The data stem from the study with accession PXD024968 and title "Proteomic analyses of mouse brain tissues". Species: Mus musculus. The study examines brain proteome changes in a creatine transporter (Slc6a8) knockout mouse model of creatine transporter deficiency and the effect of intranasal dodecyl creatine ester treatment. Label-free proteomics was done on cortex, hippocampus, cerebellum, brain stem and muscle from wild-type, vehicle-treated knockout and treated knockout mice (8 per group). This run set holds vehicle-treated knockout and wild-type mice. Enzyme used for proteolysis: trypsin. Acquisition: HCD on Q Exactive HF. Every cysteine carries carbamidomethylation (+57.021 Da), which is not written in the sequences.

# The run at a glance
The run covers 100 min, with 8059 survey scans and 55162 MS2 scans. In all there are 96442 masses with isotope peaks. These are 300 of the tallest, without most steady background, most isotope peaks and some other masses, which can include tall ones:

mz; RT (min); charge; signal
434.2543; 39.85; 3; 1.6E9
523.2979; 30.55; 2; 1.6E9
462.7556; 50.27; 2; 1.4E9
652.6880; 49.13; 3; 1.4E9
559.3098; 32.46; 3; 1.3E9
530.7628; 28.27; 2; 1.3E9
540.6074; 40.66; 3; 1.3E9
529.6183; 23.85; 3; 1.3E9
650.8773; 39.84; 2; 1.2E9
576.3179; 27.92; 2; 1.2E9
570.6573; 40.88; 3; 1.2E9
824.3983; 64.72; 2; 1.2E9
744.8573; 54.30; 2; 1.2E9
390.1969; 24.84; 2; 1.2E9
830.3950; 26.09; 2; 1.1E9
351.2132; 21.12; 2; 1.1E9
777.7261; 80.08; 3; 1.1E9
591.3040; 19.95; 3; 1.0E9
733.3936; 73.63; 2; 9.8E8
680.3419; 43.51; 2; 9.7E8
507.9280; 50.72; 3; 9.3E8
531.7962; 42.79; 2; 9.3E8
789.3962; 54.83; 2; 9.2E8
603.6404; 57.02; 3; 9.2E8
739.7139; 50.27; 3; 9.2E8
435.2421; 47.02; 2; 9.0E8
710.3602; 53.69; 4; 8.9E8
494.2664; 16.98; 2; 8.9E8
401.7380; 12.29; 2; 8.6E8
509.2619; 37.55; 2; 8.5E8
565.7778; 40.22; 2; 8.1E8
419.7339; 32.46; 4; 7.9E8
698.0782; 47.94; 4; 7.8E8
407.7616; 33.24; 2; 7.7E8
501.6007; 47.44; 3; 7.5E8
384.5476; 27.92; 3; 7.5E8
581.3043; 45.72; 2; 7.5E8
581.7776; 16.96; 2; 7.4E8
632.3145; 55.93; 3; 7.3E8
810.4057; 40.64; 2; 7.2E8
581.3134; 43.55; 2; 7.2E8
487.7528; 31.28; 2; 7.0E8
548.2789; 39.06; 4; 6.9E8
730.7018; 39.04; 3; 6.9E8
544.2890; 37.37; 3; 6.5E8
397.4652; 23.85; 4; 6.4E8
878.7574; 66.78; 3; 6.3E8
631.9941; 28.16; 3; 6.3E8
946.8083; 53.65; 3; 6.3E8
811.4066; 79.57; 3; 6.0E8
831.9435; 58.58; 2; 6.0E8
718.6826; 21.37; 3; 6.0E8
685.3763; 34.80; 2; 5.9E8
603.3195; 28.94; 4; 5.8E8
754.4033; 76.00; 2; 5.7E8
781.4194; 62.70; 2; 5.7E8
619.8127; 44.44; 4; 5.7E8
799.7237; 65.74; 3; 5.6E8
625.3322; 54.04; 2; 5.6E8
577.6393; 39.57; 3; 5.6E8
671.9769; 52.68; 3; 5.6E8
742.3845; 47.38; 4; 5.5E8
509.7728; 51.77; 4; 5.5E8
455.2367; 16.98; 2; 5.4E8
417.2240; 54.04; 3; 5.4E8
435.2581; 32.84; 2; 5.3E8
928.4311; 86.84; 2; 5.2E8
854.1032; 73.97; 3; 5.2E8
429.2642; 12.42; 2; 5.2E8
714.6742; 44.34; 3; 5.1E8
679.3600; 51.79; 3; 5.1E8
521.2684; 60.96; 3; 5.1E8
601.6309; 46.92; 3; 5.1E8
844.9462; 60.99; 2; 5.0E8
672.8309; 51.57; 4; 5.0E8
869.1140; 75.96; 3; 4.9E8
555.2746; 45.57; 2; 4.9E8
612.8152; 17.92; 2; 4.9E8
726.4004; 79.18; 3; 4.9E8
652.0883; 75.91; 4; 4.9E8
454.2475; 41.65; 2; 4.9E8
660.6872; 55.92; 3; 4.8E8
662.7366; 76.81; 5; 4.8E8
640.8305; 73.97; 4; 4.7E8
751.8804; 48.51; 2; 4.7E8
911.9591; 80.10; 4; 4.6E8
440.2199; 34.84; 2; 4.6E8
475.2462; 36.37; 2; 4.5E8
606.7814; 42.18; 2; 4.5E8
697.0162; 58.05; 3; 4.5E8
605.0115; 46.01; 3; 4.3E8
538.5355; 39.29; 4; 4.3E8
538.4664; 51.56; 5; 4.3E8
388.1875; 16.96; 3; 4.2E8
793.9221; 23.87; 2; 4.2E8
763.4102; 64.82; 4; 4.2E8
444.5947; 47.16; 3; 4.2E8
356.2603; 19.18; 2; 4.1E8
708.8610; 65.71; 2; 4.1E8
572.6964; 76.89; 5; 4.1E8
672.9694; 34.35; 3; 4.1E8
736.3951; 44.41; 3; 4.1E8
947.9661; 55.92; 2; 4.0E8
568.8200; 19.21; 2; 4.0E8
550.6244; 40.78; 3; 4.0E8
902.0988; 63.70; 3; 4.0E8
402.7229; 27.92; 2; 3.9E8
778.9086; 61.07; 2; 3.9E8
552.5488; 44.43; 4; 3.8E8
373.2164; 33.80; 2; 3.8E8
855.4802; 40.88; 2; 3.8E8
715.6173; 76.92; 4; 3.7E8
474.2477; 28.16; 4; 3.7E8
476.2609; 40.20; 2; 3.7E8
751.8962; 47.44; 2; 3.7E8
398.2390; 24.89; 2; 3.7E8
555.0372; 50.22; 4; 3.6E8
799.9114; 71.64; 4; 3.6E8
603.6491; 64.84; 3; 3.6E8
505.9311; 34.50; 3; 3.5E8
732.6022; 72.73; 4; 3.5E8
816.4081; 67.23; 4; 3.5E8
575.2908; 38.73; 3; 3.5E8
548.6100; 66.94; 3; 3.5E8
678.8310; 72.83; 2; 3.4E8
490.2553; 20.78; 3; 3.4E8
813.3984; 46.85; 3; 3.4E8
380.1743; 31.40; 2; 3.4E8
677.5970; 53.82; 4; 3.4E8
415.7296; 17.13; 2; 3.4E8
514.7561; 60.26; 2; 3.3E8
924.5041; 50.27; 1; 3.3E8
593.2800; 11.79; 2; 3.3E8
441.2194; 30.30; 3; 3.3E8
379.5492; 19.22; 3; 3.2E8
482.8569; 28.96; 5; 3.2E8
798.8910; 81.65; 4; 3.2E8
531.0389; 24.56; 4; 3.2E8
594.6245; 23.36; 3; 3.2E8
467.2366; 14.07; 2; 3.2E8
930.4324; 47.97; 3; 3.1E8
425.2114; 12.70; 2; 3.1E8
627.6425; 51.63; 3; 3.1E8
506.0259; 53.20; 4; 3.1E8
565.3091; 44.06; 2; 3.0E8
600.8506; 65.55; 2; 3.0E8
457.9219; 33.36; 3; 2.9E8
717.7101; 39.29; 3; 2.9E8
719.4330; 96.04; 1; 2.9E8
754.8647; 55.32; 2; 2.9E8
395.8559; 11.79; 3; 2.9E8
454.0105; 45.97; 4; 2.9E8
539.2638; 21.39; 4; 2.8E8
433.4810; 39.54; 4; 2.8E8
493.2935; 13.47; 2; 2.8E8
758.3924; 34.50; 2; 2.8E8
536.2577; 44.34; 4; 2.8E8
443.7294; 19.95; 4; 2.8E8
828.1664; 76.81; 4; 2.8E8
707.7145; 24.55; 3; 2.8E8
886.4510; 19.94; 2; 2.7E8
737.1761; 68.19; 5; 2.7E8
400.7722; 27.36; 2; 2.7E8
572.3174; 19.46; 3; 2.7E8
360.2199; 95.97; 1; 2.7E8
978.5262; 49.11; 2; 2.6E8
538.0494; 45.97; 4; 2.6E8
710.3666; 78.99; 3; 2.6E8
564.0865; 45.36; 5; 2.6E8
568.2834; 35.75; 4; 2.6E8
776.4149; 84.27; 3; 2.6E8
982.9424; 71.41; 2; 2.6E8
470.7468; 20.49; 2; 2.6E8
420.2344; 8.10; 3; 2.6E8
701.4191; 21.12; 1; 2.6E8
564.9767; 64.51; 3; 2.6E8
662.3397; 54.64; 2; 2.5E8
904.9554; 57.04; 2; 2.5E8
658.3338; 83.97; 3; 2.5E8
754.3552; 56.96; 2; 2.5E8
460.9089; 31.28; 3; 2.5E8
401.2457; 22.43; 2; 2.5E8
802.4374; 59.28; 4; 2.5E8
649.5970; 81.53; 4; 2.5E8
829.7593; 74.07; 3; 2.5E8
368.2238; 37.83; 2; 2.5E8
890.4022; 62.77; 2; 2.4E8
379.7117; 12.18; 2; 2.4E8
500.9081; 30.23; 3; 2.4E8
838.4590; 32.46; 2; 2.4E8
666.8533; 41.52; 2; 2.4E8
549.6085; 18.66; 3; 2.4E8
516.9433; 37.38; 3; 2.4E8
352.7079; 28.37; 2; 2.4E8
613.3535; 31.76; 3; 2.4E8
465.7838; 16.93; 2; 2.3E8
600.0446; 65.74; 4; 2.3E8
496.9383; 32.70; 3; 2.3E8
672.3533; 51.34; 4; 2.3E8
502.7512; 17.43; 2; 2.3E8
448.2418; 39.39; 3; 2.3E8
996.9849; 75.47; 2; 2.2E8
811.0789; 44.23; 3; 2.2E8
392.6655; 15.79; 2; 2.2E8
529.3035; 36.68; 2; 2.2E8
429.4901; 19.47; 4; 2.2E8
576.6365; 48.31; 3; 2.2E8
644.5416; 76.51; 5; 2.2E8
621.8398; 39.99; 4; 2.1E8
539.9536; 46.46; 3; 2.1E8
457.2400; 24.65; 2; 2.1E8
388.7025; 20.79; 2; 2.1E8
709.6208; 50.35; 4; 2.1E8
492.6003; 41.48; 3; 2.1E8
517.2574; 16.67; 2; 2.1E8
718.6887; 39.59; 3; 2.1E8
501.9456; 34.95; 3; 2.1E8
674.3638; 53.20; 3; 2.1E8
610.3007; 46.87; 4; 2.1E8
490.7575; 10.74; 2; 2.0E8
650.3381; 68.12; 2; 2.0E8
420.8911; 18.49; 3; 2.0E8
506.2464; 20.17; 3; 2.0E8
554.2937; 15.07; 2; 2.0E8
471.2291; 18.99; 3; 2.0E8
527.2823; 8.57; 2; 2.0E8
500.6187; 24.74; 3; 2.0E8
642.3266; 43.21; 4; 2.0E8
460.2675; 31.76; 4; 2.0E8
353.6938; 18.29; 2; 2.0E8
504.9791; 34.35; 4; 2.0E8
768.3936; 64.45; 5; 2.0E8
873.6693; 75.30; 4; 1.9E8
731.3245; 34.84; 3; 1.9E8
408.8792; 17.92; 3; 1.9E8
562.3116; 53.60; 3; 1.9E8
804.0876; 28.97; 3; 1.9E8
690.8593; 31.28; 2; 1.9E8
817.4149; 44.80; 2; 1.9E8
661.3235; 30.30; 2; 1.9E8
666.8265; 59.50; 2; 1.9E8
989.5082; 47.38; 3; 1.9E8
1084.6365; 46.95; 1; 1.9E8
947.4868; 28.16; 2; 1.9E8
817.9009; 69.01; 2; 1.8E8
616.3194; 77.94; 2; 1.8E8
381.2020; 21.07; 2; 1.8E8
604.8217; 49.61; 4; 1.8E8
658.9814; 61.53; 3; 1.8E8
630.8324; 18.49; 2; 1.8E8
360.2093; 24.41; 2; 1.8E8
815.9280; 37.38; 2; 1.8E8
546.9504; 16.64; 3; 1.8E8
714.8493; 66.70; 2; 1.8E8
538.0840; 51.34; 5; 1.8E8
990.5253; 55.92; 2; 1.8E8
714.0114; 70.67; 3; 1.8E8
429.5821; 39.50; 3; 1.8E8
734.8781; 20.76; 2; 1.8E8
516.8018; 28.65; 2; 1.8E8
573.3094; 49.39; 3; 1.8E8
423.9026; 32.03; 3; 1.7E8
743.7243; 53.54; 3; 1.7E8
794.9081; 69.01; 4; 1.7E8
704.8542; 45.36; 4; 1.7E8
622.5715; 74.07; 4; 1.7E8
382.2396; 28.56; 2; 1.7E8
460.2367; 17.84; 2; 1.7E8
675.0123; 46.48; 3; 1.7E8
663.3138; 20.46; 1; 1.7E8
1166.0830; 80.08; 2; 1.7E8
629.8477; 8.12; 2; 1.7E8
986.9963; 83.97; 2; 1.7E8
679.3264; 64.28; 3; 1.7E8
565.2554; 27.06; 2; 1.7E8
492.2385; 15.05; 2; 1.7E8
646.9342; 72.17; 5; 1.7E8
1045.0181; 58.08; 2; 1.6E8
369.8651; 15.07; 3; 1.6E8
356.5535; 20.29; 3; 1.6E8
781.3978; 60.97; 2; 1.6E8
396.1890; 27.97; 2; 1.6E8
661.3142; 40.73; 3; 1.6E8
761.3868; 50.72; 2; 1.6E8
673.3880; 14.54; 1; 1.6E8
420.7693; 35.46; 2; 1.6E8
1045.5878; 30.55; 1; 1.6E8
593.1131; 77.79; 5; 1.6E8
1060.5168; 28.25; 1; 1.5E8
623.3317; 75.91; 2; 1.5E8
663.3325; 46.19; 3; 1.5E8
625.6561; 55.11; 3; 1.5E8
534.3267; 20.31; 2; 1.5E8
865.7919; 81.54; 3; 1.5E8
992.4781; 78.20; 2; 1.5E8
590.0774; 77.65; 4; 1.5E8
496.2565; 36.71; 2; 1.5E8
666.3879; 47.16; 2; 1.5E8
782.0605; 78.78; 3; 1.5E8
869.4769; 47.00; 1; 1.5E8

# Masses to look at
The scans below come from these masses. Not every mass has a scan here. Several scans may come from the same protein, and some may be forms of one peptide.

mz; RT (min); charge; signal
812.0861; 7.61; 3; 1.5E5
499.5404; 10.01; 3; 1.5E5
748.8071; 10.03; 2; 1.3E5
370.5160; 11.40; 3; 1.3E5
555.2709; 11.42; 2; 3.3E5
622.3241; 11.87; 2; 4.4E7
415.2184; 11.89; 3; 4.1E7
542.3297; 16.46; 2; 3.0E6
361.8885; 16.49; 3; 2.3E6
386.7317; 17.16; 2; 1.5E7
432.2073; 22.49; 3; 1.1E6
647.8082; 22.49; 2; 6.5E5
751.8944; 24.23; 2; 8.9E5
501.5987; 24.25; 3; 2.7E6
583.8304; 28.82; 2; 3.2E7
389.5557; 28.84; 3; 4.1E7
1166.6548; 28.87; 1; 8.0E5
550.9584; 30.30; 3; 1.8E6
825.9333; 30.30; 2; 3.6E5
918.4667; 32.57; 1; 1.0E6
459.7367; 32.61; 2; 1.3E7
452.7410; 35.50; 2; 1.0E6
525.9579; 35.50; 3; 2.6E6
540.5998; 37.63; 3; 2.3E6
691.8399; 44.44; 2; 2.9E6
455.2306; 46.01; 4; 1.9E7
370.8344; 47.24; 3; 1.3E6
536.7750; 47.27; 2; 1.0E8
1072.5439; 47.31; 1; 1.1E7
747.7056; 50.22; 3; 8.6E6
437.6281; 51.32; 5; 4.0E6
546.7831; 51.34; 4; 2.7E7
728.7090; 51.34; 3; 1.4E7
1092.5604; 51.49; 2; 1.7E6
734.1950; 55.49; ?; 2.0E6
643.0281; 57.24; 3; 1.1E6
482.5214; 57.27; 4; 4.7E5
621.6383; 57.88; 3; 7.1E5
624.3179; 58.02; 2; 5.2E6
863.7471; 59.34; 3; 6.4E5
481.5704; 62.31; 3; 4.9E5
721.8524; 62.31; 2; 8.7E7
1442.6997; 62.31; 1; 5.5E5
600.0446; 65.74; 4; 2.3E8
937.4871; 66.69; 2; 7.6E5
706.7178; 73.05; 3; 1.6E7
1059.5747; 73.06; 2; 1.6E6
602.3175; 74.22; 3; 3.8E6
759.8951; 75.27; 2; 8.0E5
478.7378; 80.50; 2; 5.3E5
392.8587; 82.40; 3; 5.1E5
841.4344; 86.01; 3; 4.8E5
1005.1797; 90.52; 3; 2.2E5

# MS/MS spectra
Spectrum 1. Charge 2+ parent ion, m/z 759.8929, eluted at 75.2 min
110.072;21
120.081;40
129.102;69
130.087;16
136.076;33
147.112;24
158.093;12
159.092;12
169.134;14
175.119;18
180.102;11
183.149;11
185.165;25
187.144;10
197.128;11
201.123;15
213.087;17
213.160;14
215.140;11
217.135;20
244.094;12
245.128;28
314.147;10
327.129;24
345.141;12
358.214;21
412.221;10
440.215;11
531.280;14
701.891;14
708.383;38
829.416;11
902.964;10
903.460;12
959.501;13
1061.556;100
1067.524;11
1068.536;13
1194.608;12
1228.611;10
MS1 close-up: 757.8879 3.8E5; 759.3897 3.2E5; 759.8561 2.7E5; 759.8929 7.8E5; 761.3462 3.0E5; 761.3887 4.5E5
Interpreted peaks: 175.119 y1 +R, 1061.556 y9, 531.280 y9^2, 244.094 b3 +AGD, 345.141 b4 +T, 158.093 y1-NH3, 327.129 b4-H2O, 440.215 b5-H2O, 120.081 immonium F
Best hit: AGDTIPCIFQAVAR
Assignment confidence: 90%
Alternative assignments: none close

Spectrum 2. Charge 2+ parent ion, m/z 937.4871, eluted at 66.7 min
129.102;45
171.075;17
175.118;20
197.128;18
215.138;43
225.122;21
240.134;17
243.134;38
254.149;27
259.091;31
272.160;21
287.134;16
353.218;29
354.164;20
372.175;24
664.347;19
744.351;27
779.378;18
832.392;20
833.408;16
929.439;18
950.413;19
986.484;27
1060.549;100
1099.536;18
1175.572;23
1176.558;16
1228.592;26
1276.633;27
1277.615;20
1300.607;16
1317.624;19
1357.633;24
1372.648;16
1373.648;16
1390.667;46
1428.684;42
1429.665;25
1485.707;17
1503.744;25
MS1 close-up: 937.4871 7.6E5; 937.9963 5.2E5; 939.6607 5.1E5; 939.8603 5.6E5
Interpreted peaks: 664.347 y6, 779.378 y7 +D, 1060.549 y10 +PAL, 1175.572 y11 +D, 1276.633 y12 +T, 1390.667 y13 +N, 1503.744 y14 +L, 272.160 b3 +LAS, 129.102 y1-H2O, 1372.648 y13-H2O, 1373.648 y13-NH3, 254.149 b3-H2O, 353.218 b4-H2O
Best hit: LASVLNTDPALDSELTSK
Assignment confidence: 90%
Alternative assignments: none close

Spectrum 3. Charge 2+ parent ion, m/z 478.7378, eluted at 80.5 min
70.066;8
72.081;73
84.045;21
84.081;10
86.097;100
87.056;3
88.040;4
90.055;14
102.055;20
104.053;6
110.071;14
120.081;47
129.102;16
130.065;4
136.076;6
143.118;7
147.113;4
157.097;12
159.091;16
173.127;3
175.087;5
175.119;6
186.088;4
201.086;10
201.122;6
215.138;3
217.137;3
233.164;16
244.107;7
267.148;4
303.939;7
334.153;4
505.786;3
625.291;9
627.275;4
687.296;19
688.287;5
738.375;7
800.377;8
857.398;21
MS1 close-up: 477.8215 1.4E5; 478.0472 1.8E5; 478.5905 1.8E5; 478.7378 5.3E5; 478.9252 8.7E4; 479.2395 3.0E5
Interpreted peaks: 90.055 y1 +A, 687.296 y6, 800.377 y7 +L, 857.398 y8 +G, 157.097 b2 +VG, 625.291 b6, 738.375 b7 +L, 201.086 y2-H2O, 129.102 a2, 72.081 immonium V, 84.045 immonium E-H2O, 86.097 immonium L/I, 102.055 immonium E, 120.081 immonium F
Best hit: VGLGFELEA and a sodium ion in place of a proton (+21.982 Da), position not fixed by the fragments
Assignment confidence: 90%
Alternative assignments: none close

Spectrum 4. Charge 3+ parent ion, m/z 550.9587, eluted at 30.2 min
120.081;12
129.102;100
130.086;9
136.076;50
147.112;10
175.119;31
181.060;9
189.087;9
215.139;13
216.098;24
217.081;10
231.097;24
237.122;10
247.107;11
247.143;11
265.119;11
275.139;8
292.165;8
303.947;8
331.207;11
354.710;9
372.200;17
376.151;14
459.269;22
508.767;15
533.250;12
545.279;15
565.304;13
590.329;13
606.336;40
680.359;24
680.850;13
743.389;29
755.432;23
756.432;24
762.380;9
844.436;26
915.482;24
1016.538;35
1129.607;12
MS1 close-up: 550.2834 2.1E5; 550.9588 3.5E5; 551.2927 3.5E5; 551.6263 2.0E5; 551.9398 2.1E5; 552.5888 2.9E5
Interpreted peaks: 175.119 y1 +R, 331.207 y3 +GV, 459.269 y4 +Q, 606.336 y5 +F, 743.389 y6 +H, 372.200 y6^2, 844.436 y7 +T, 915.482 y8 +A, 1016.538 y9 +T, 508.767 y9^2, 1129.607 y10 +I, 565.304 y10^2, 680.359 y12^2 +TE, 292.165 b2 +KY, 275.139 b2-NH3, 545.279 prec-NH3^3, 215.139 int. IT, 231.097 int. TE, 237.122 int. YT-CO, 247.107 int. YT-H2O, 265.119 int. YT, 120.081 immonium F, 136.076 immonium Y
Best hit: KYTEITATHFQGVR
Assignment confidence: 99%
Alternative assignments: none close

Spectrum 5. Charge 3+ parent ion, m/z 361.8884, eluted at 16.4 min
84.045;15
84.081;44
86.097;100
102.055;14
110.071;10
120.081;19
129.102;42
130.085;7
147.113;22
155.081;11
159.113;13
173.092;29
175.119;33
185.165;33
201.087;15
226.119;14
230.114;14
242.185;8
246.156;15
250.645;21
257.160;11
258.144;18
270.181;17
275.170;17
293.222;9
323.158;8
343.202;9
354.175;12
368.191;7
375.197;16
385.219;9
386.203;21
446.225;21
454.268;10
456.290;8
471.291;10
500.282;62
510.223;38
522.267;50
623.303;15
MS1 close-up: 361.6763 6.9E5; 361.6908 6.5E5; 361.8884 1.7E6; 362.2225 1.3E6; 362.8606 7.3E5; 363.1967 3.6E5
Interpreted peaks: 147.113 y1 +K, 275.170 y2 +Q, 500.282 y4 +PQ, 250.645 y4^2, 242.185 b2 +LK, 471.291 b4 +TQ, 129.102 y1-H2O, 130.085 y1-NH3, 257.160 y2-H2O, 258.144 y2-NH3, 385.219 y3-H2O, 386.203 y3-NH3, 454.268 b4-NH3, 354.175 int. PQQ, 84.045 immonium Q-NH3, 84.081 immonium K-NH3, 86.097 immonium L/I
Best hit: LKTQLPQQK
Assignment confidence: 99%
Alternative assignments: none close

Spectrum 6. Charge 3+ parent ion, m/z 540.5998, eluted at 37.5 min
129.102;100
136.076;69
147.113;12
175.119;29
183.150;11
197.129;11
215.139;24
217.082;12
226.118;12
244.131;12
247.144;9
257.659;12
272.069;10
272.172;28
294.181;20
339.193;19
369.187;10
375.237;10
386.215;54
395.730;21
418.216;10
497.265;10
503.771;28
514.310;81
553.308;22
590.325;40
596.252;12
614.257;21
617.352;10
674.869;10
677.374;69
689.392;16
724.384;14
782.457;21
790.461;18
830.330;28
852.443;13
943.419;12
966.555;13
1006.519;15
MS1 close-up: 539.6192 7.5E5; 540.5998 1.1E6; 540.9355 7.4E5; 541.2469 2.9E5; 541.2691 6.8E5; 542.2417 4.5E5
Interpreted peaks: 175.119 y1 +R, 272.172 y2 +P, 386.215 y3 +N, 514.310 y4 +K, 257.659 y4^2, 677.374 y5 +Y, 339.193 y5^2, 790.461 y6 +L, 395.730 y6^2, 1006.519 y8 +SE, 503.771 y8^2, 553.308 y9^2 +V, 617.352 y10^2 +K, 674.869 y11^2 +D, 272.069 b2 +CQ(-17.03), 614.257 b5 +DKV, 830.330 b7 +SE, 943.419 b8 +L, 369.187 y3-NH3, 596.252 b5-H2O, 217.082 int. SE, 244.131 int. DK, 136.076 immonium Y
Best hit: CQ(-17.03)DKVSELYKNPR
Assignment confidence: 90%
Alternative assignments: none close

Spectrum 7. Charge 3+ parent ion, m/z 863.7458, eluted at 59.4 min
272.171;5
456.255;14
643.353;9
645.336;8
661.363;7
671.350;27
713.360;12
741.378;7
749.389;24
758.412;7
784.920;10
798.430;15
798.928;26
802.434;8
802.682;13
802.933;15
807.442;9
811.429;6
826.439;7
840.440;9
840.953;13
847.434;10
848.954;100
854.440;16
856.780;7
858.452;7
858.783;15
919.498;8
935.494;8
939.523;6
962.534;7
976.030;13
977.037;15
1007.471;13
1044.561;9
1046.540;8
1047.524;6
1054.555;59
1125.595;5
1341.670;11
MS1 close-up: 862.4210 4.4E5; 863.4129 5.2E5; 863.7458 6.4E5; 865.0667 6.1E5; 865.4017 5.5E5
Interpreted peaks: 661.363 y6, 847.434 y7 +W, 1007.471 y8 +C, 643.353 y6-H2O
Best hit: TAPSTAVIHVEDCTVCWNTATVR selected as M+1
Assignment confidence: 60%
Alternative assignments: none close

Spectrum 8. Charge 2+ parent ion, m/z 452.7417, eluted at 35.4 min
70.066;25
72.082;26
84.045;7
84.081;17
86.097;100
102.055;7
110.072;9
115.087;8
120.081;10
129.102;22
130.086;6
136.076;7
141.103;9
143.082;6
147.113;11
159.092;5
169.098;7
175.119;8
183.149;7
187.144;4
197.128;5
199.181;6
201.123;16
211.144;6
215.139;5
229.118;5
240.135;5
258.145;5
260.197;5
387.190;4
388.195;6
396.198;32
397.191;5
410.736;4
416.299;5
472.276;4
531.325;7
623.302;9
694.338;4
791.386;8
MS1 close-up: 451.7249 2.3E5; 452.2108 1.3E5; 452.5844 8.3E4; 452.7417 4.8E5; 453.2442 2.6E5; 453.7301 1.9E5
Interpreted peaks: 260.197 y2 +KI, 623.302 y5 +PDE(+21.98), 694.338 y6 +A, 791.386 y7 +P, 396.198 y7^2, 211.144 b2 +LP, 387.190 b7^2, 183.149 a2, 141.103 int. PA-CO, 169.098 int. PA, 70.066 immonium P, 84.081 immonium K-NH3, 86.097 immonium L/I
Best hit: LPAPDEKI and a sodium ion in place of a proton (+21.982 Da), position not fixed by the fragments
Assignment confidence: 90%
Alternative assignments: none close

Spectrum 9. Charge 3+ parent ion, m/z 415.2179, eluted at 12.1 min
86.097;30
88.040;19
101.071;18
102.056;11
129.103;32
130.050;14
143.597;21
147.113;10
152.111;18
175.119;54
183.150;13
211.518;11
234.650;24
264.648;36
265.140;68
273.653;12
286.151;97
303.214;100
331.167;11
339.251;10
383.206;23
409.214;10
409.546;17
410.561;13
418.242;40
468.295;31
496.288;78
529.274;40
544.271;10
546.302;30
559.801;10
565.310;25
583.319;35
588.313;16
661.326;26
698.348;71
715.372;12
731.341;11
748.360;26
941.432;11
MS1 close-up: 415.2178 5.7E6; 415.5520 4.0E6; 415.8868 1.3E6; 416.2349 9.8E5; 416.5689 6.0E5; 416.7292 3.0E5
Interpreted peaks: 175.119 y1 +R, 303.214 y2 +K, 152.111 y2^2, 418.242 y3 +D, 546.302 y4 +Q, 273.653 y4^2, 661.326 y5 +D, 331.167 y5^2, 748.360 y6 +S, 130.050 b1 +(+42.01)-S, 286.151 b2 +R, 383.206 b3 +P, 496.288 b4 +L, 583.319 b5 +S, 698.348 b6 +D, 941.432 b8 +QD, 143.597 y2-NH3^2, 529.274 y4-NH3, 264.648 y4-H2O^2, 265.140 y4-NH3^2, 565.310 b5-H2O, 102.056 a1, 468.295 a4, 409.214 prec-H2O^3, 409.546 prec-NH3^3, 86.097 immonium L/I, 88.040 immonium D, 101.071 immonium Q
Best hit: (+42.01)-SRPLSDQDKR
Assignment confidence: 99%
Alternative assignments: none close

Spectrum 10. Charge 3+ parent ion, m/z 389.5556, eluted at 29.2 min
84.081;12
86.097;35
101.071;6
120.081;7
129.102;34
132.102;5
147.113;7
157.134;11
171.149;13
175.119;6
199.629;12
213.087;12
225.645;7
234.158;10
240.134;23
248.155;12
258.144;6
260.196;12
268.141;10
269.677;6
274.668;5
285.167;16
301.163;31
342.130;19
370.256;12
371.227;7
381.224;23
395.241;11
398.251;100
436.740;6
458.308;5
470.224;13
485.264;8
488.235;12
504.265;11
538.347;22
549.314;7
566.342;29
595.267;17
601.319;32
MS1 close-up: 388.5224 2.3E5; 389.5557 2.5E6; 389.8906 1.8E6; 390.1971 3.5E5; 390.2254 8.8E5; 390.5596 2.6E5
Interpreted peaks: 132.102 y1 +I, 260.196 y2 +K, 504.265 y4 +DE, 601.319 y5 +P, 301.163 y5^2, 285.167 b2 +QR, 398.251 b3 +L, 199.629 b3^2, 248.155 b4^2 +P, 566.342 b5 +A, 371.227 y3-H2O, 268.141 b2-NH3, 381.224 b3-NH3, 549.314 b5-NH3, 274.668 b5-H2O^2, 101.071 a1, 370.256 a3, 538.347 a5, 213.087 int. PD, 240.134 int. EK-H2O, 258.144 int. EK, 342.130 int. PDE, 470.224 int. PDEK, 84.081 immonium K-NH3, 86.097 immonium L/I
Best hit: QRLPAPDEKI
Assignment confidence: 99%
Alternative assignments: none close

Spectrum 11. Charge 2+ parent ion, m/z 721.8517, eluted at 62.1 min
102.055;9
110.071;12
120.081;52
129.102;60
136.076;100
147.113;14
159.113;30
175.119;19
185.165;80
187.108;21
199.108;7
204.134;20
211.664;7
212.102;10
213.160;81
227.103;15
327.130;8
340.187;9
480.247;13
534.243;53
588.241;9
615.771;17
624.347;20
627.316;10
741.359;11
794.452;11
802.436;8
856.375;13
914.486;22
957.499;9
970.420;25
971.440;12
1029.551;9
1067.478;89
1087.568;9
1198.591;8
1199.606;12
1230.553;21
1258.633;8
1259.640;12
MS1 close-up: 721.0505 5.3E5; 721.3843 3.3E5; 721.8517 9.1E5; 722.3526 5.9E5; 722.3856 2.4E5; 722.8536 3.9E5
Interpreted peaks: 147.113 y1 +K, 204.134 y2 +G, 480.247 y4 +FE, 627.316 y5 +F, 741.359 y6 +N, 856.375 y7 +D, 970.420 y8 +N, 1067.478 y9 +P, 534.243 y9^2, 1230.553 y10 +Y, 615.771 y10^2, 213.160 b2 +VL, 129.102 y1-H2O, 187.108 y2-NH3, 185.165 a2, 212.102 int. PN, 327.130 int. PND, 588.241 int. PNDNF, 102.055 immonium E, 120.081 immonium F, 136.076 immonium Y
Best hit: VLYPNDNFFEGK
Assignment confidence: 99%
Alternative assignments: none close

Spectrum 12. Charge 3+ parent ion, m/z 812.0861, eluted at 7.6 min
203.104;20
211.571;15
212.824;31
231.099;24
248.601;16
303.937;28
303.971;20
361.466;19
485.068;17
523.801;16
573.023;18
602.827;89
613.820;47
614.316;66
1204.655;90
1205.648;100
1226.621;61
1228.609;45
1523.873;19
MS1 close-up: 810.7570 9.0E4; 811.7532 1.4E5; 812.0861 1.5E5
Interpreted peaks: none made
Best hit: unknown

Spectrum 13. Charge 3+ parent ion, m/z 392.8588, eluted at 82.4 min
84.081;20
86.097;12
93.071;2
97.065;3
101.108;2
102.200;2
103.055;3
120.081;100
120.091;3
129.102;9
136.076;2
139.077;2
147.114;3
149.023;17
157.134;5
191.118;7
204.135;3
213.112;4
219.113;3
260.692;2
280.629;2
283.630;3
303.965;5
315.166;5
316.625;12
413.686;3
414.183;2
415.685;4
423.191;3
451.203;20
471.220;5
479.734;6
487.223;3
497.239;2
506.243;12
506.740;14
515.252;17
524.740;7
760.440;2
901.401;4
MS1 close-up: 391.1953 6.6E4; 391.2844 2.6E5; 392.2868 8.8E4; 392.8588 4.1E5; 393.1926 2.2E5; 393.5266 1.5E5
Interpreted peaks: 147.114 y1 +K, 524.740 y8^2, 901.401 b7, 451.203 b7^2, 129.102 y1-H2O, 101.108 a1, 84.081 immonium K-NH3, 120.081 immonium F, 136.076 immonium Y
Best hit: KFESM(+15.99)YVEK
Assignment confidence: 85%
Alternative assignments: none close

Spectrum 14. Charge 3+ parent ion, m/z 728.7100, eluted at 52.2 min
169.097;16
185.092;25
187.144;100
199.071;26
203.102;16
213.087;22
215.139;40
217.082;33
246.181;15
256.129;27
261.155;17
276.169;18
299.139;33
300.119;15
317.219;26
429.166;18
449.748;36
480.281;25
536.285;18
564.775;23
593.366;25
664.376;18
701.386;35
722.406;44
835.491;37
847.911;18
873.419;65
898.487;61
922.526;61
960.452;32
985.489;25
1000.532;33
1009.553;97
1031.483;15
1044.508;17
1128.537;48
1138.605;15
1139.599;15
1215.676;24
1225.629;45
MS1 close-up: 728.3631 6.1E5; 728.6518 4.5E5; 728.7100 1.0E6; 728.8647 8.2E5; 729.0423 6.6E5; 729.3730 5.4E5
Interpreted peaks: 261.155 y2 +NK, 536.285 y4 +FQ, 664.376 y5 +K, 898.487 y7 +PH, 449.748 y7^2, 847.911 y13^2, 985.489 y15^2 +FK, 215.139 b2 +TI, 1044.508 b8, 187.144 a2
Best hit: TIFKDFYELEPHKFQNK
Assignment confidence: 90%
Alternative assignments: none close
Probably mixed in: ETSESSLELYAVK, charge 2, m/z 728.36; its peaks: 246.181 y2, 317.219 y3, 480.281 y4, 593.366 y5, 722.406 y6, 835.491 y7, 922.526 y8, 1009.553 y9, 1138.605 y10, 1225.629 y11

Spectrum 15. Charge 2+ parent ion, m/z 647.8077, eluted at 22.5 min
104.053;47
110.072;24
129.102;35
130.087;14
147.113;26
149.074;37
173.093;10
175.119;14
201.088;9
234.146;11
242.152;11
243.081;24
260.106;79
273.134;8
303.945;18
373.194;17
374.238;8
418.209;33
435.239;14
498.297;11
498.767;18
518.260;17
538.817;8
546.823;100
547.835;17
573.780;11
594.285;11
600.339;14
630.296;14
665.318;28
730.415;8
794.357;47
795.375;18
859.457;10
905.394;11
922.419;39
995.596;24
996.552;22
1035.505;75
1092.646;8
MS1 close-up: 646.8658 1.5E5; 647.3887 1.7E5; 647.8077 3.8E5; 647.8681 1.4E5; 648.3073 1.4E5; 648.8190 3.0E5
Interpreted peaks: 147.113 y1 +K, 594.285 y4 +CMR, 665.318 y5 +A, 794.357 y6 +E, 922.419 y7 +Q, 1035.505 y8 +L, 518.260 y8^2, 260.106 b2 +MQ, 373.194 b3 +L, 630.296 b5 +QE, 129.102 y1-H2O, 130.087 y1-NH3, 905.394 y7-NH3, 573.780 y9-NH3^2, 243.081 b2-NH3, 173.093 int. EA-CO, 201.088 int. EA, 242.152 int. QL, 104.053 immonium M
Best hit: MQLQEACMRK
Assignment confidence: 99%
Alternative assignments: none close

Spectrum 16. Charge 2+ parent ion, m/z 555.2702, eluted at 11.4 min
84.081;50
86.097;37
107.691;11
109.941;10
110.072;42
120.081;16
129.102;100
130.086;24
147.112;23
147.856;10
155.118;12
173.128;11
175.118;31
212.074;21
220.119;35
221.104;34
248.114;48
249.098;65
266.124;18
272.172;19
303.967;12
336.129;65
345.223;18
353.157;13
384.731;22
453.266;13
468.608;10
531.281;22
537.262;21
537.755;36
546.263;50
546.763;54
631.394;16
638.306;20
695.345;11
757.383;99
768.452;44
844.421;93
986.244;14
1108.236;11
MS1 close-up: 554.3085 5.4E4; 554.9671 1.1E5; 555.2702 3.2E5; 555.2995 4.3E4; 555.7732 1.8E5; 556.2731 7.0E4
Interpreted peaks: 175.118 y1 +R, 345.223 y3 +GL, 531.281 y5 +GE, 757.383 y7 +PE, 844.421 y8 +S, 266.124 b2 +QH, 353.157 b3 +S, 248.114 b2-H2O, 249.098 b2-NH3, 336.129 b3-NH3, 546.263 prec-H2O^2, 546.763 prec-NH3^2, 86.097 immonium L/I, 110.072 immonium H
Best hit: QHSPEGEGLR
Assignment confidence: 99%
Alternative assignments: none close

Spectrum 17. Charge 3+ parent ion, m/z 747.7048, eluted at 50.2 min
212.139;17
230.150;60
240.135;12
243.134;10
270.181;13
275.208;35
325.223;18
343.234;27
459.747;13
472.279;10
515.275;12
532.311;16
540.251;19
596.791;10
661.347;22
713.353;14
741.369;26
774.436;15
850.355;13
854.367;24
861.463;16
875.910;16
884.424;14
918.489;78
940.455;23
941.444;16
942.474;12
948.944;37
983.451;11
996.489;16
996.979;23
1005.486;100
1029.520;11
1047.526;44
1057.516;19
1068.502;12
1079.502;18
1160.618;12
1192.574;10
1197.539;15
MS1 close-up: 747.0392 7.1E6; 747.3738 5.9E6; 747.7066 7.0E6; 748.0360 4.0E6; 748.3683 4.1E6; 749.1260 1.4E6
Interpreted peaks: 861.463 y15^2, 343.234 y3-H2O, 472.279 y9-NH3^2
Best hit: DTTTTNWQM(+15.99)VSATVARTTIK
Assignment confidence: 30%
Alternative assignments: none close

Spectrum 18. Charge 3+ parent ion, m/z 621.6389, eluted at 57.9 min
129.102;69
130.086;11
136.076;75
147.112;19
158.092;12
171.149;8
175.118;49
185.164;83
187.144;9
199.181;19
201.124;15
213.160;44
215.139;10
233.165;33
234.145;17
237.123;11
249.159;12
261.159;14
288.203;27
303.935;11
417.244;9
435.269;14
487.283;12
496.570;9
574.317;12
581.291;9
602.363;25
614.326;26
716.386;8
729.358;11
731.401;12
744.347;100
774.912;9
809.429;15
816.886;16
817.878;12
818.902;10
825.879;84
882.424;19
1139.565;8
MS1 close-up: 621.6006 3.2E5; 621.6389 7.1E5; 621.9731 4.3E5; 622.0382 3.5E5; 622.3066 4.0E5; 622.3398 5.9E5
Compared with scan 11, this peptide measures about 420.21 Da heavier. Shared peaks include scan 11's b2. Shifted by that mass, divided by the ion's charge: that scan's y9^2 to 744.347 (y12^2 here), y10^2 to 825.879 (y13^2 here).
Interpreted peaks: 175.118 y1 +R, 288.203 y2 +L, 417.244 y3 +E, 602.363 y5 +GK, 731.401 y6 +E, 744.347 y12^2, 496.570 y12^3, 825.879 y13^2 +Y, 882.424 y14^2 +L, 213.160 b2 +VL, 158.092 y1-NH3, 816.886 y13-H2O^2, 185.164 a2, 136.076 immonium Y
Best hit: VLYPNDNFFEGKELR with a sodium ion in place of a proton (+21.982 Da) (unlocalised)
Assignment confidence: 90%
Alternative assignments: none close

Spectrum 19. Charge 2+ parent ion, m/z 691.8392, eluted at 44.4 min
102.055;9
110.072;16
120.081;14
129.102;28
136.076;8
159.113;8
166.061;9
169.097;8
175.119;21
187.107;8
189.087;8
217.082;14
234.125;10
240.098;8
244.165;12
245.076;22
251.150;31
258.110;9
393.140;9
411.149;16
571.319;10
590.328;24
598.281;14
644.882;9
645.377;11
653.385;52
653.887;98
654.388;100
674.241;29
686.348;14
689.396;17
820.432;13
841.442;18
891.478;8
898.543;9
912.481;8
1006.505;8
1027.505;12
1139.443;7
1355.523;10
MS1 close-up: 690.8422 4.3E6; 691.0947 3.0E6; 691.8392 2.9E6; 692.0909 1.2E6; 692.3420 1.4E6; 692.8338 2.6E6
Interpreted peaks: none made
Best hit: unassigned

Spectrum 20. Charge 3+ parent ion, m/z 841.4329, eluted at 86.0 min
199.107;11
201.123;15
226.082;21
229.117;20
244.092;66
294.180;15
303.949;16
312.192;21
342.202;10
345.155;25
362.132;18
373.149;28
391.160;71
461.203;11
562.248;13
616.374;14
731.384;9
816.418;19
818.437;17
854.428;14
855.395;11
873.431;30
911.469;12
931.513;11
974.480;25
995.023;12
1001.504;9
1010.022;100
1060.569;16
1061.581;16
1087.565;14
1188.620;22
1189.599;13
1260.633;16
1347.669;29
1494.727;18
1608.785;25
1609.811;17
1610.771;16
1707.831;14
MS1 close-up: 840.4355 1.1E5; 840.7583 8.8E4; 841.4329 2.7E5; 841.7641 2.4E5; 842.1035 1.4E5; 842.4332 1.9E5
Interpreted peaks: 616.374 y5, 818.437 y7 +SD, 931.513 y8 +I, 1060.569 y9 +E, 1189.599 y10 +E, 1260.633 y11 +A, 1347.669 y12 +S, 1494.727 y13 +F, 1608.785 y14 +N, 1707.831 y15 +V, 854.428 y15^2, 1010.022 y18^2 +PTI, 244.092 b2 +EN, 391.160 b3 +F, 1001.504 y18-NH3^2, 1188.620 y21-NH3^2, 226.082 b2-H2O, 373.149 b3-H2O, 199.107 int. PT, 201.123 int. IS, 294.180 int. IPT-H2O, 312.192 int. IPT, 1061.581 y9+i
Best hit: ENFIPTIVNFSAEEISDAIREK
Assignment confidence: 99%
Alternative assignments: none close

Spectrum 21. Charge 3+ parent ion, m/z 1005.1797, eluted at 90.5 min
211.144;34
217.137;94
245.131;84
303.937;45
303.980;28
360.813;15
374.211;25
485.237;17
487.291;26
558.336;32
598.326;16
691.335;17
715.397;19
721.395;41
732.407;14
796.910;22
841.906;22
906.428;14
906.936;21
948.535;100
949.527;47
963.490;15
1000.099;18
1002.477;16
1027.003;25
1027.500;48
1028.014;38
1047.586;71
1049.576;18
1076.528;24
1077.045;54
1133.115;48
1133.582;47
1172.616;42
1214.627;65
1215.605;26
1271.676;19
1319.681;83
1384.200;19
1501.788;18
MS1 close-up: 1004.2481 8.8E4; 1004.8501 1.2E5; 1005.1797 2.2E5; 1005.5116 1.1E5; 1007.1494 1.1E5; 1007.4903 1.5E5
Interpreted peaks: 558.336 y5, 721.395 y6 +Y, 948.535 y9 +GGI, 1047.586 y10 +V, 906.936 y16^2, 963.490 y17^2 +I, 1028.014 y18^2 +E, 1215.605 y21^2 +YLV, 245.131 b2 +LM, 217.137 a2, 487.291 int. PIYL
Best hit: LMEPIYLVEIQCPEQVVGGIYGVLNR + an aluminium ion in place of three protons (+23.958 Da) (site open)
Assignment confidence: 40%
Alternative assignments: none close

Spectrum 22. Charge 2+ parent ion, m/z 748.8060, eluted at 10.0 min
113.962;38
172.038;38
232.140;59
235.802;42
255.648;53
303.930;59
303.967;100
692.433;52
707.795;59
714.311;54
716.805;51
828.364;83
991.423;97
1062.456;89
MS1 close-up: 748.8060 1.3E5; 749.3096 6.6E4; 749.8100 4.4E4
Interpreted peaks: 232.140 y2 +GR, 714.311 y6, 828.364 y7 +N, 991.423 y8 +Y, 1062.456 y9 +A, 716.805 prec-CH4SO^2
Best hit: EAM(+15.99)SAYNSHEEGR
Assignment confidence: 90%
Alternative assignments: none close

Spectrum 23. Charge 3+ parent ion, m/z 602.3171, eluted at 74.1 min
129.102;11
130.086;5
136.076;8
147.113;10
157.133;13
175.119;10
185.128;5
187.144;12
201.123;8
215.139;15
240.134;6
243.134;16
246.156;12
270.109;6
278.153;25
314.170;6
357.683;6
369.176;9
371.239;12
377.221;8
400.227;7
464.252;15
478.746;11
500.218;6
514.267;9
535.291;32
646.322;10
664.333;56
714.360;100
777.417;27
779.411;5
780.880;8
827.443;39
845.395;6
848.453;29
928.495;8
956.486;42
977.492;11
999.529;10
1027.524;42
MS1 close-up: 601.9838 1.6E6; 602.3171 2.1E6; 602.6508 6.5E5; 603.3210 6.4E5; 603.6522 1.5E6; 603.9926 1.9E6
Interpreted peaks: none made
Best hit: none found
Some peaks fit a peptide that may have been co-isolated: TIRPMDIEAIEASVMK, charge 3, m/z 601.99; its peaks: 147.113 y1, 215.139 b2, 278.153 y2, 371.239 b3, 377.221 y3, 464.252 y4, 535.291 y5, 664.333 y6, 714.360 b6, 777.417 y7, 827.443 b7, 848.453 y8, 956.486 b8, 977.492 y9, 1027.524 b9

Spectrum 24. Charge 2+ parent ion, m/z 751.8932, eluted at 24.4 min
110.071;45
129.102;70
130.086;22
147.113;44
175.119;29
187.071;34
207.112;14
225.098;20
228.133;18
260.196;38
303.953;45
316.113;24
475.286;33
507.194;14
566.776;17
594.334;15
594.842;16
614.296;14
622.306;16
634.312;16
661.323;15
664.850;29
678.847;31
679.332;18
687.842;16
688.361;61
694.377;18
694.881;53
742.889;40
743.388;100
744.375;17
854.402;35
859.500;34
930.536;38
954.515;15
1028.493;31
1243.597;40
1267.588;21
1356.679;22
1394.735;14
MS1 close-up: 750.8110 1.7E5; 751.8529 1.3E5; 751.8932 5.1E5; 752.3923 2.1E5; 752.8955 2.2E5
Interpreted peaks: 147.113 y1 +K, 260.196 y2 +L, 475.286 y4 +SQ, 859.500 y7 +RVE, 594.334 y10^2 +EAK, 694.377 y12^2 +AE, 187.071 b2 +DA, 316.113 b3 +E, 1028.493 b9, 1243.597 b11 +SQ, 622.306 b11^2, 1356.679 b12 +L, 678.847 b12^2, 129.102 y1-H2O, 130.086 y1-NH3, 742.889 prec-H2O^2, 743.388 prec-NH3^2
Best hit: DAEEAKRVESQLK
Assignment confidence: 98%
Alternative assignments: none close

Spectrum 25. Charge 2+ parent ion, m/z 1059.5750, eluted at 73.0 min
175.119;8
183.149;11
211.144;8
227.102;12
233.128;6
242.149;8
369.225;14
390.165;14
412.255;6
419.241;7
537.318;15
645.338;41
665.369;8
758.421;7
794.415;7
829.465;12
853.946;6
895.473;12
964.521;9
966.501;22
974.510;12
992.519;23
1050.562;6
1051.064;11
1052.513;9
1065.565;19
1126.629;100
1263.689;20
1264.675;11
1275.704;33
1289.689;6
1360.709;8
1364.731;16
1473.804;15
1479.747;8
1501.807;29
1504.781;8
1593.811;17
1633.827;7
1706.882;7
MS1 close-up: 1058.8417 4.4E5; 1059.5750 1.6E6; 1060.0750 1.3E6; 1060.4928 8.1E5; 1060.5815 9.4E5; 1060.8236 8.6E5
Interpreted peaks: 175.119 y1 +R, 419.241 y3 +LM, 645.338 y5 +PE, 758.421 y6 +I, 829.465 y7 +A, 1126.629 y10 +PSL, 1263.689 y11 +H, 1364.731 y12 +T, 1479.747 y13 +D, 1593.811 y14 +N, 1706.882 y15 +L, 853.946 y15^2, 974.510 y17^2 +IQ, 412.255 b4, 992.519 b9, 1289.689 b12 +PSL, 1360.709 b13 +A, 1473.804 b14 +I, 964.521 a9, 1050.562 prec-H2O^2, 1051.064 prec-NH3^2, 183.149 int. IP-CO, 211.144 int. IP, 227.102 int. PE, 242.149 int. IQ
Best hit: VAIQLNDTHPSLAIPELMR
Assignment confidence: 98%
Alternative assignments: none close

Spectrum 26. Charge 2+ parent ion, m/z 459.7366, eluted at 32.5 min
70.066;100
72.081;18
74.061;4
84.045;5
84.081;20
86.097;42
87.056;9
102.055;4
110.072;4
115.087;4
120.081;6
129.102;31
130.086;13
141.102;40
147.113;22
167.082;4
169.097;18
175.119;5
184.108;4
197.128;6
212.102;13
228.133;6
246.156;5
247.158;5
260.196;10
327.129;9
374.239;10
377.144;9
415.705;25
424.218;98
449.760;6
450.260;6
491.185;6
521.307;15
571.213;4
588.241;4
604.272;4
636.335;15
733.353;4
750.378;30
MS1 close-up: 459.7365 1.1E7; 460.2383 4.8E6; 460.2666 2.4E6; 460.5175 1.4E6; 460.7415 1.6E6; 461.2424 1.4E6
Interpreted peaks: 147.113 y1 +K, 260.196 y2 +L, 374.239 y3 +N, 521.307 y4 +F, 636.335 y5 +D, 750.378 y6 +N, 424.218 y7^2 +P, 169.097 b2 +AP, 129.102 y1-H2O, 130.086 y1-NH3, 733.353 y6-NH3, 415.705 y7-NH3^2, 141.102 a2, 184.108 int. PN-CO, 212.102 int. PN, 228.133 int. NL, 327.129 int. PND, 377.144 int. NDF, 491.185 int. NDFN, 588.241 int. PNDFN, 70.066 immonium P, 84.081 immonium K-NH3, 86.097 immonium L/I, 87.056 immonium N, 120.081 immonium F
Best hit: APNDFNLK
Assignment confidence: 99%
Alternative assignments: none close

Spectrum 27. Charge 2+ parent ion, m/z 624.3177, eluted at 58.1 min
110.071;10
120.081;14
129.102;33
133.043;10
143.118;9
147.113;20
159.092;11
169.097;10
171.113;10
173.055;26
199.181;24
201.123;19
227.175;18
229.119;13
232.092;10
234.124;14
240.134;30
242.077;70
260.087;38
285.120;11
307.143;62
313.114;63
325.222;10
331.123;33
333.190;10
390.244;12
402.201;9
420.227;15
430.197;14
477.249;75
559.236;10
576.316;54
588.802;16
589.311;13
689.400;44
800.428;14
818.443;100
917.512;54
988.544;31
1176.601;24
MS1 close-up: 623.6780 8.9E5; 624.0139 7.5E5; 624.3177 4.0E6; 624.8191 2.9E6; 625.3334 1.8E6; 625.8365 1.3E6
Interpreted peaks: 147.113 y1 +K, 307.143 y2 +C, 420.227 y3 +L, 477.249 y4 +G, 576.316 y5 +V, 689.400 y6 +I, 818.443 y7 +E, 917.512 y8 +V, 988.544 y9 +A, 173.055 b2 +DG, 260.087 b3 +S, 331.123 b4 +A, 430.197 b5 +V, 559.236 b6 +E, 129.102 y1-H2O, 800.428 y7-H2O, 242.077 b3-H2O, 313.114 b4-H2O, 232.092 a3, 402.201 a5, 143.118 int. AV-CO, 171.113 int. AV, 201.123 int. VE-CO, 229.119 int. VE, 133.043 immonium C(cam)
Best hit: DGSAVEIVGLCK
Assignment confidence: 99%
Alternative assignments: none close

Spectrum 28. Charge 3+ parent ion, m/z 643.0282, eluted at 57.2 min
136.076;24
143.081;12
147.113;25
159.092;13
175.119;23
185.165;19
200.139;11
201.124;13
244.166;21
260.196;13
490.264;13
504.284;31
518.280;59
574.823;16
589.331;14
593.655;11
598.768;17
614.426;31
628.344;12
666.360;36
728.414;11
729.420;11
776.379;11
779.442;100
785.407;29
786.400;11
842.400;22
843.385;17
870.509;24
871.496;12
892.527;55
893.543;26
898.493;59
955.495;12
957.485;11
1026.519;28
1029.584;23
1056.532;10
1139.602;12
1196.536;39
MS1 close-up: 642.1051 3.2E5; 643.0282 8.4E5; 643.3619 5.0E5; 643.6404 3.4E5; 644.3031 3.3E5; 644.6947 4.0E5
Interpreted peaks: 175.119 y1 +R, 666.360 y5, 779.442 y6 +I, 892.527 y7 +I, 1029.584 y8 +H, 785.407 b6, 898.493 b7 +L, 518.280 b8^2 +H, 574.823 b9^2 +I, 729.420 b12-H2O^2, 136.076 immonium Y
Best hit: RQLLNCLHIITLYNR
Assignment confidence: 90%
Alternative assignments: none close

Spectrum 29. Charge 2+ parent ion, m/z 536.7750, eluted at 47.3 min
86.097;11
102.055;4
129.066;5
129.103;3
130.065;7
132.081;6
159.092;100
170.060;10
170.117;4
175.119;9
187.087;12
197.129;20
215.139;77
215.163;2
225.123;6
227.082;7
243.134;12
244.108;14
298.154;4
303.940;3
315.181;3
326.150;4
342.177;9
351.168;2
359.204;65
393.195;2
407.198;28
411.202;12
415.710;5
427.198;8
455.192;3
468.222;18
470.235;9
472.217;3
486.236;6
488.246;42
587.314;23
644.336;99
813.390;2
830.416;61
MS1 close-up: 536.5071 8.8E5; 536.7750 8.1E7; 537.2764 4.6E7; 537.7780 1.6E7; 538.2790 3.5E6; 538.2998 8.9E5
Interpreted peaks: 175.119 y1 +R, 359.204 y3 +PS, 488.246 y4 +E, 587.314 y5 +V, 644.336 y6 +G, 830.416 y7 +W, 415.710 y7^2, 243.134 b2 +EI, 486.236 b4 +WG, 342.177 y3-NH3, 470.235 y4-H2O, 813.390 y7-NH3, 407.198 y7-NH3^2, 225.123 b2-H2O, 411.202 b3-H2O, 468.222 b4-H2O, 102.055 a1, 215.139 a2, 244.108 int. WG, 472.217 int. WGVE, 86.097 immonium L/I, 159.092 immonium W
Best hit: EIWGVEPSR
Assignment confidence: 99%
Alternative assignments: none close

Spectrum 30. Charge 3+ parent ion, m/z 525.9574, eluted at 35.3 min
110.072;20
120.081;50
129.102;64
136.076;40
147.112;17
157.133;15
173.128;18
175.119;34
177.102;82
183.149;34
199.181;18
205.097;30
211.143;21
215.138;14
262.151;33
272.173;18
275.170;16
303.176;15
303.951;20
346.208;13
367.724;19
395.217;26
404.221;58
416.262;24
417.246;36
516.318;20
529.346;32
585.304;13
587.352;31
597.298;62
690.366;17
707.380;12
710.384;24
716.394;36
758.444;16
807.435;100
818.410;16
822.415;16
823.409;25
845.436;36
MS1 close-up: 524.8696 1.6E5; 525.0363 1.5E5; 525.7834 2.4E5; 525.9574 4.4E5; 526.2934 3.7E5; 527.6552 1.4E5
Interpreted peaks: 175.119 y1 +R, 303.176 y2 +Q, 416.262 y3 +I, 529.346 y4 +L, 758.444 y6 +TQ, 690.366 b6, 818.410 b7 +Q, 136.076 immonium Y
Best hit: GAIREYQTQLIQR
Assignment confidence: 99%
Alternative assignments: none close

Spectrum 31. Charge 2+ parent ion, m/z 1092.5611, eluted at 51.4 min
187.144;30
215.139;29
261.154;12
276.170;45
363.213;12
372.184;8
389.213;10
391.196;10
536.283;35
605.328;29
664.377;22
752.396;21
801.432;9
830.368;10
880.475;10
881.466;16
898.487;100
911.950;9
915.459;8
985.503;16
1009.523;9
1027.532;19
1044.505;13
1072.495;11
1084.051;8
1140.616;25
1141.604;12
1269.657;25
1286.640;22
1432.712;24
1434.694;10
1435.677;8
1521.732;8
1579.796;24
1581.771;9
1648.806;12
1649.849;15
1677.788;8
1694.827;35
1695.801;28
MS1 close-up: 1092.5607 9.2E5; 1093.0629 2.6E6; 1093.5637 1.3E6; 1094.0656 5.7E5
Same neutral mass as scan 14, in a different charge state. Shared peaks include that scan's b2, b8, y2, y4, y5, y7 and y15^2.
Interpreted peaks: 261.154 y2 +NK, 389.213 y3 +Q, 536.283 y4 +F, 664.377 y5 +K, 801.432 y6 +H, 898.487 y7 +P, 1027.532 y8 +E, 1140.616 y9 +L, 1269.657 y10 +E, 1432.712 y11 +Y, 1579.796 y12 +F, 1694.827 y13 +D, 911.950 y14^2 +K, 985.503 y15^2 +F, 215.139 b2 +TI, 605.328 b5 +FKD, 752.396 b6 +F, 915.459 b7 +Y, 1044.505 b8 +E, 1286.640 b10 +LE, 372.184 y3-NH3, 881.466 y7-NH3, 1009.523 y8-H2O, 1677.788 y13-NH3, 187.144 a2, 1084.051 prec-NH3^2, 276.170 int. FK, 363.213 int. PHK, 391.196 int. FKD
Best hit: TIFKDFYELEPHKFQNK
Assignment confidence: 99%
Alternative assignments: none close

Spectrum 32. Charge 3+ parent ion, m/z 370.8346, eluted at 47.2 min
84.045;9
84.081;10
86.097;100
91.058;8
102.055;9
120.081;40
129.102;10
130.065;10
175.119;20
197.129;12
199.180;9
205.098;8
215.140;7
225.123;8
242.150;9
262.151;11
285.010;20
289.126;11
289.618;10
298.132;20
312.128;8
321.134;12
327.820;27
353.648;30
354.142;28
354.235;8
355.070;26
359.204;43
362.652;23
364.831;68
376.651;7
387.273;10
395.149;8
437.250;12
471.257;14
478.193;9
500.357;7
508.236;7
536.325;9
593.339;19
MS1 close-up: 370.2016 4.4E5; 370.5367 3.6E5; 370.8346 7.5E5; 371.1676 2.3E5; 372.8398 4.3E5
Interpreted peaks: 175.119 y1 +R, 262.151 y2 +S, 359.204 y3 +P, 327.820 y8^3, 225.123 b2-H2O, 102.055 a1, 215.140 a2, 364.831 prec-H2O^3, 84.045 immonium E-H2O, 86.097 immonium L/I
Best hit: EIWGVEPSR + a calcium ion in place of two protons (+37.947 Da) (site open)
Assignment confidence: 35%
Alternative assignments: none close

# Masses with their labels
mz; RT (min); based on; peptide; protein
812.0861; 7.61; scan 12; unassigned; -
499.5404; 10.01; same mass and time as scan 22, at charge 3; EAM(+15.99)SAYNSHEEGR; Agl
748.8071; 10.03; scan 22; EAM(+15.99)SAYNSHEEGR; Agl
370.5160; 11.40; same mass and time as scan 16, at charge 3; QHSPEGEGLR; Cmya5
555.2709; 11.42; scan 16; QHSPEGEGLR; Cmya5
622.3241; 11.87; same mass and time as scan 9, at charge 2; (+42.01)-SRPLSDQDKR; Pygm
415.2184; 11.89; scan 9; (+42.01)-SRPLSDQDKR; Pygm
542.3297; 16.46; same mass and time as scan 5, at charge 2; LKTQLPQQK; Trim72
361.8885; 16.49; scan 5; LKTQLPQQK; Trim72
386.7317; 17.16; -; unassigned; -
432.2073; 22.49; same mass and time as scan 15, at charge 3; MQLQEACMRK; Trim72
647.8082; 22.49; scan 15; MQLQEACMRK; Trim72
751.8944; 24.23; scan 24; DAEEAKRVESQLK; Got2
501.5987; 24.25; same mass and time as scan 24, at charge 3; DAEEAKRVESQLK; Got2
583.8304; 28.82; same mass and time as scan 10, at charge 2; QRLPAPDEKI; Pygm
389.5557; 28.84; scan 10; QRLPAPDEKI; Pygm
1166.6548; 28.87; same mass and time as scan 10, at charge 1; QRLPAPDEKI; Pygm
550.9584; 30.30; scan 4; KYTEITATHFQGVR; Agl
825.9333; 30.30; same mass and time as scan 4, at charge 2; KYTEITATHFQGVR; Agl
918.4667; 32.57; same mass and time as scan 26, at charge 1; APNDFNLK; Pygm
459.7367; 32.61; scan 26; APNDFNLK; Pygm
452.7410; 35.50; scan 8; LPAPDEKI with a sodium ion in place of a proton (+21.982 Da); the site is not settled; Pygm
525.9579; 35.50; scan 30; GAIREYQTQLIQR; Dync1h1
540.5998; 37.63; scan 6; CQ(-17.03)DKVSELYKNPR; Pygm
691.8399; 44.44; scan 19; unassigned; -
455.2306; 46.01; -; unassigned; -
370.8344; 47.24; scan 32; EIWGVEPSR with a calcium ion in place of two protons (+37.947 Da); the site is not settled (only a guess); Pygm, if the peptide is right
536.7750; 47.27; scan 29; EIWGVEPSR; Pygm
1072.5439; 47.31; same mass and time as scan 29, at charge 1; EIWGVEPSR; Pygm
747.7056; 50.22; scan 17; DTTTTNWQM(+15.99)VSATVARTTIK (only a guess); -
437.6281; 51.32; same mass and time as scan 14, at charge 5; TIFKDFYELEPHKFQNK; Pygm
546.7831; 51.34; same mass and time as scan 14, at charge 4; TIFKDFYELEPHKFQNK; Pygm
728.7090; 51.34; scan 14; TIFKDFYELEPHKFQNK; Pygm
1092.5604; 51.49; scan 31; TIFKDFYELEPHKFQNK; Pygm
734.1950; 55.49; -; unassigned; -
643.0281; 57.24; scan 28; RQLLNCLHIITLYNR; Pygm (or a close relative)
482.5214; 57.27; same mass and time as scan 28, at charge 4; RQLLNCLHIITLYNR; Pygm (or a close relative)
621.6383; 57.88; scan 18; VLYPNDNFFEGKELR plus a sodium ion in place of a proton (+21.982 Da), site not determined; Pygm (or a close relative)
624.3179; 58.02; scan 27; DGSAVEIVGLCK; Agl
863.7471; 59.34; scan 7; TAPSTAVIHVEDCTVCWNTATVR selected as M+1 (uncertain); a variant or close relative of Cmya5, if the peptide is right
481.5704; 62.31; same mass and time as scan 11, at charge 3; VLYPNDNFFEGK; Pygm (or a close relative)
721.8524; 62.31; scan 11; VLYPNDNFFEGK; Pygm (or a close relative)
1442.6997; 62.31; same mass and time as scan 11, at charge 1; VLYPNDNFFEGK; Pygm (or a close relative)
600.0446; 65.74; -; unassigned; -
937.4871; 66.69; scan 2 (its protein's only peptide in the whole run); LASVLNTDPALDSELTSK; Dpp3 (rests on one peptide)
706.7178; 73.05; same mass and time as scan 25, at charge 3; VAIQLNDTHPSLAIPELMR; Pygm
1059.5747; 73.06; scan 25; VAIQLNDTHPSLAIPELMR; Pygm
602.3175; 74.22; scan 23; unassigned; -
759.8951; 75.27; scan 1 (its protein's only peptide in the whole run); AGDTIPCIFQAVAR; Slc27a1 (rests on one peptide)
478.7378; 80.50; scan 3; VGLGFELEA with a sodium ion in place of a proton (+21.982 Da) (unlocalised); Vdac3
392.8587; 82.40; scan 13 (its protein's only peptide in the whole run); KFESM(+15.99)YVEK; Abcb4 (rests on one peptide)
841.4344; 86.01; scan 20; ENFIPTIVNFSAEEISDAIREK; Dync1h1
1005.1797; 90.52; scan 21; LMEPIYLVEIQCPEQVVGGIYGVLNR plus an aluminium ion in place of three protons (+23.958 Da), site not determined (only a guess); Eef2, if the peptide is right

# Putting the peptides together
- Scans 4, 22 and 27: 3 peptides of Glycogen debranching enzyme (Agl, F8VPN4). These scans cover residues 511-524, 579-591 and 1280-1291 of its 1532 residues.
- Scans 5 and 15: 2 peptides of Tripartite motif-containing protein 72 (Trim72, Q1XH17). These scans cover residues 129-147 of its 477 residues.
- Scans 6, 8, 9, 10, 11, 14, 18, 25, 26, 28, 29 and 31: 11 peptides of Glycogen phosphorylase, muscle form (Pygm, Q9WUB3). These scans cover residues 2-11, 249-256, 279-293, 334-352, 467-483, 576-590, 784-796 and 824-842 of its 842 residues. 3 of the peptides could also come from a close relative. Scan 32 may belong here too.
- Scans 20 and 30: 2 peptides of Cytoplasmic dynein 1 heavy chain 1 (Dync1h1, Q9JHU4). These scans cover residues 597-609 and 3343-3364 of its 4644 residues.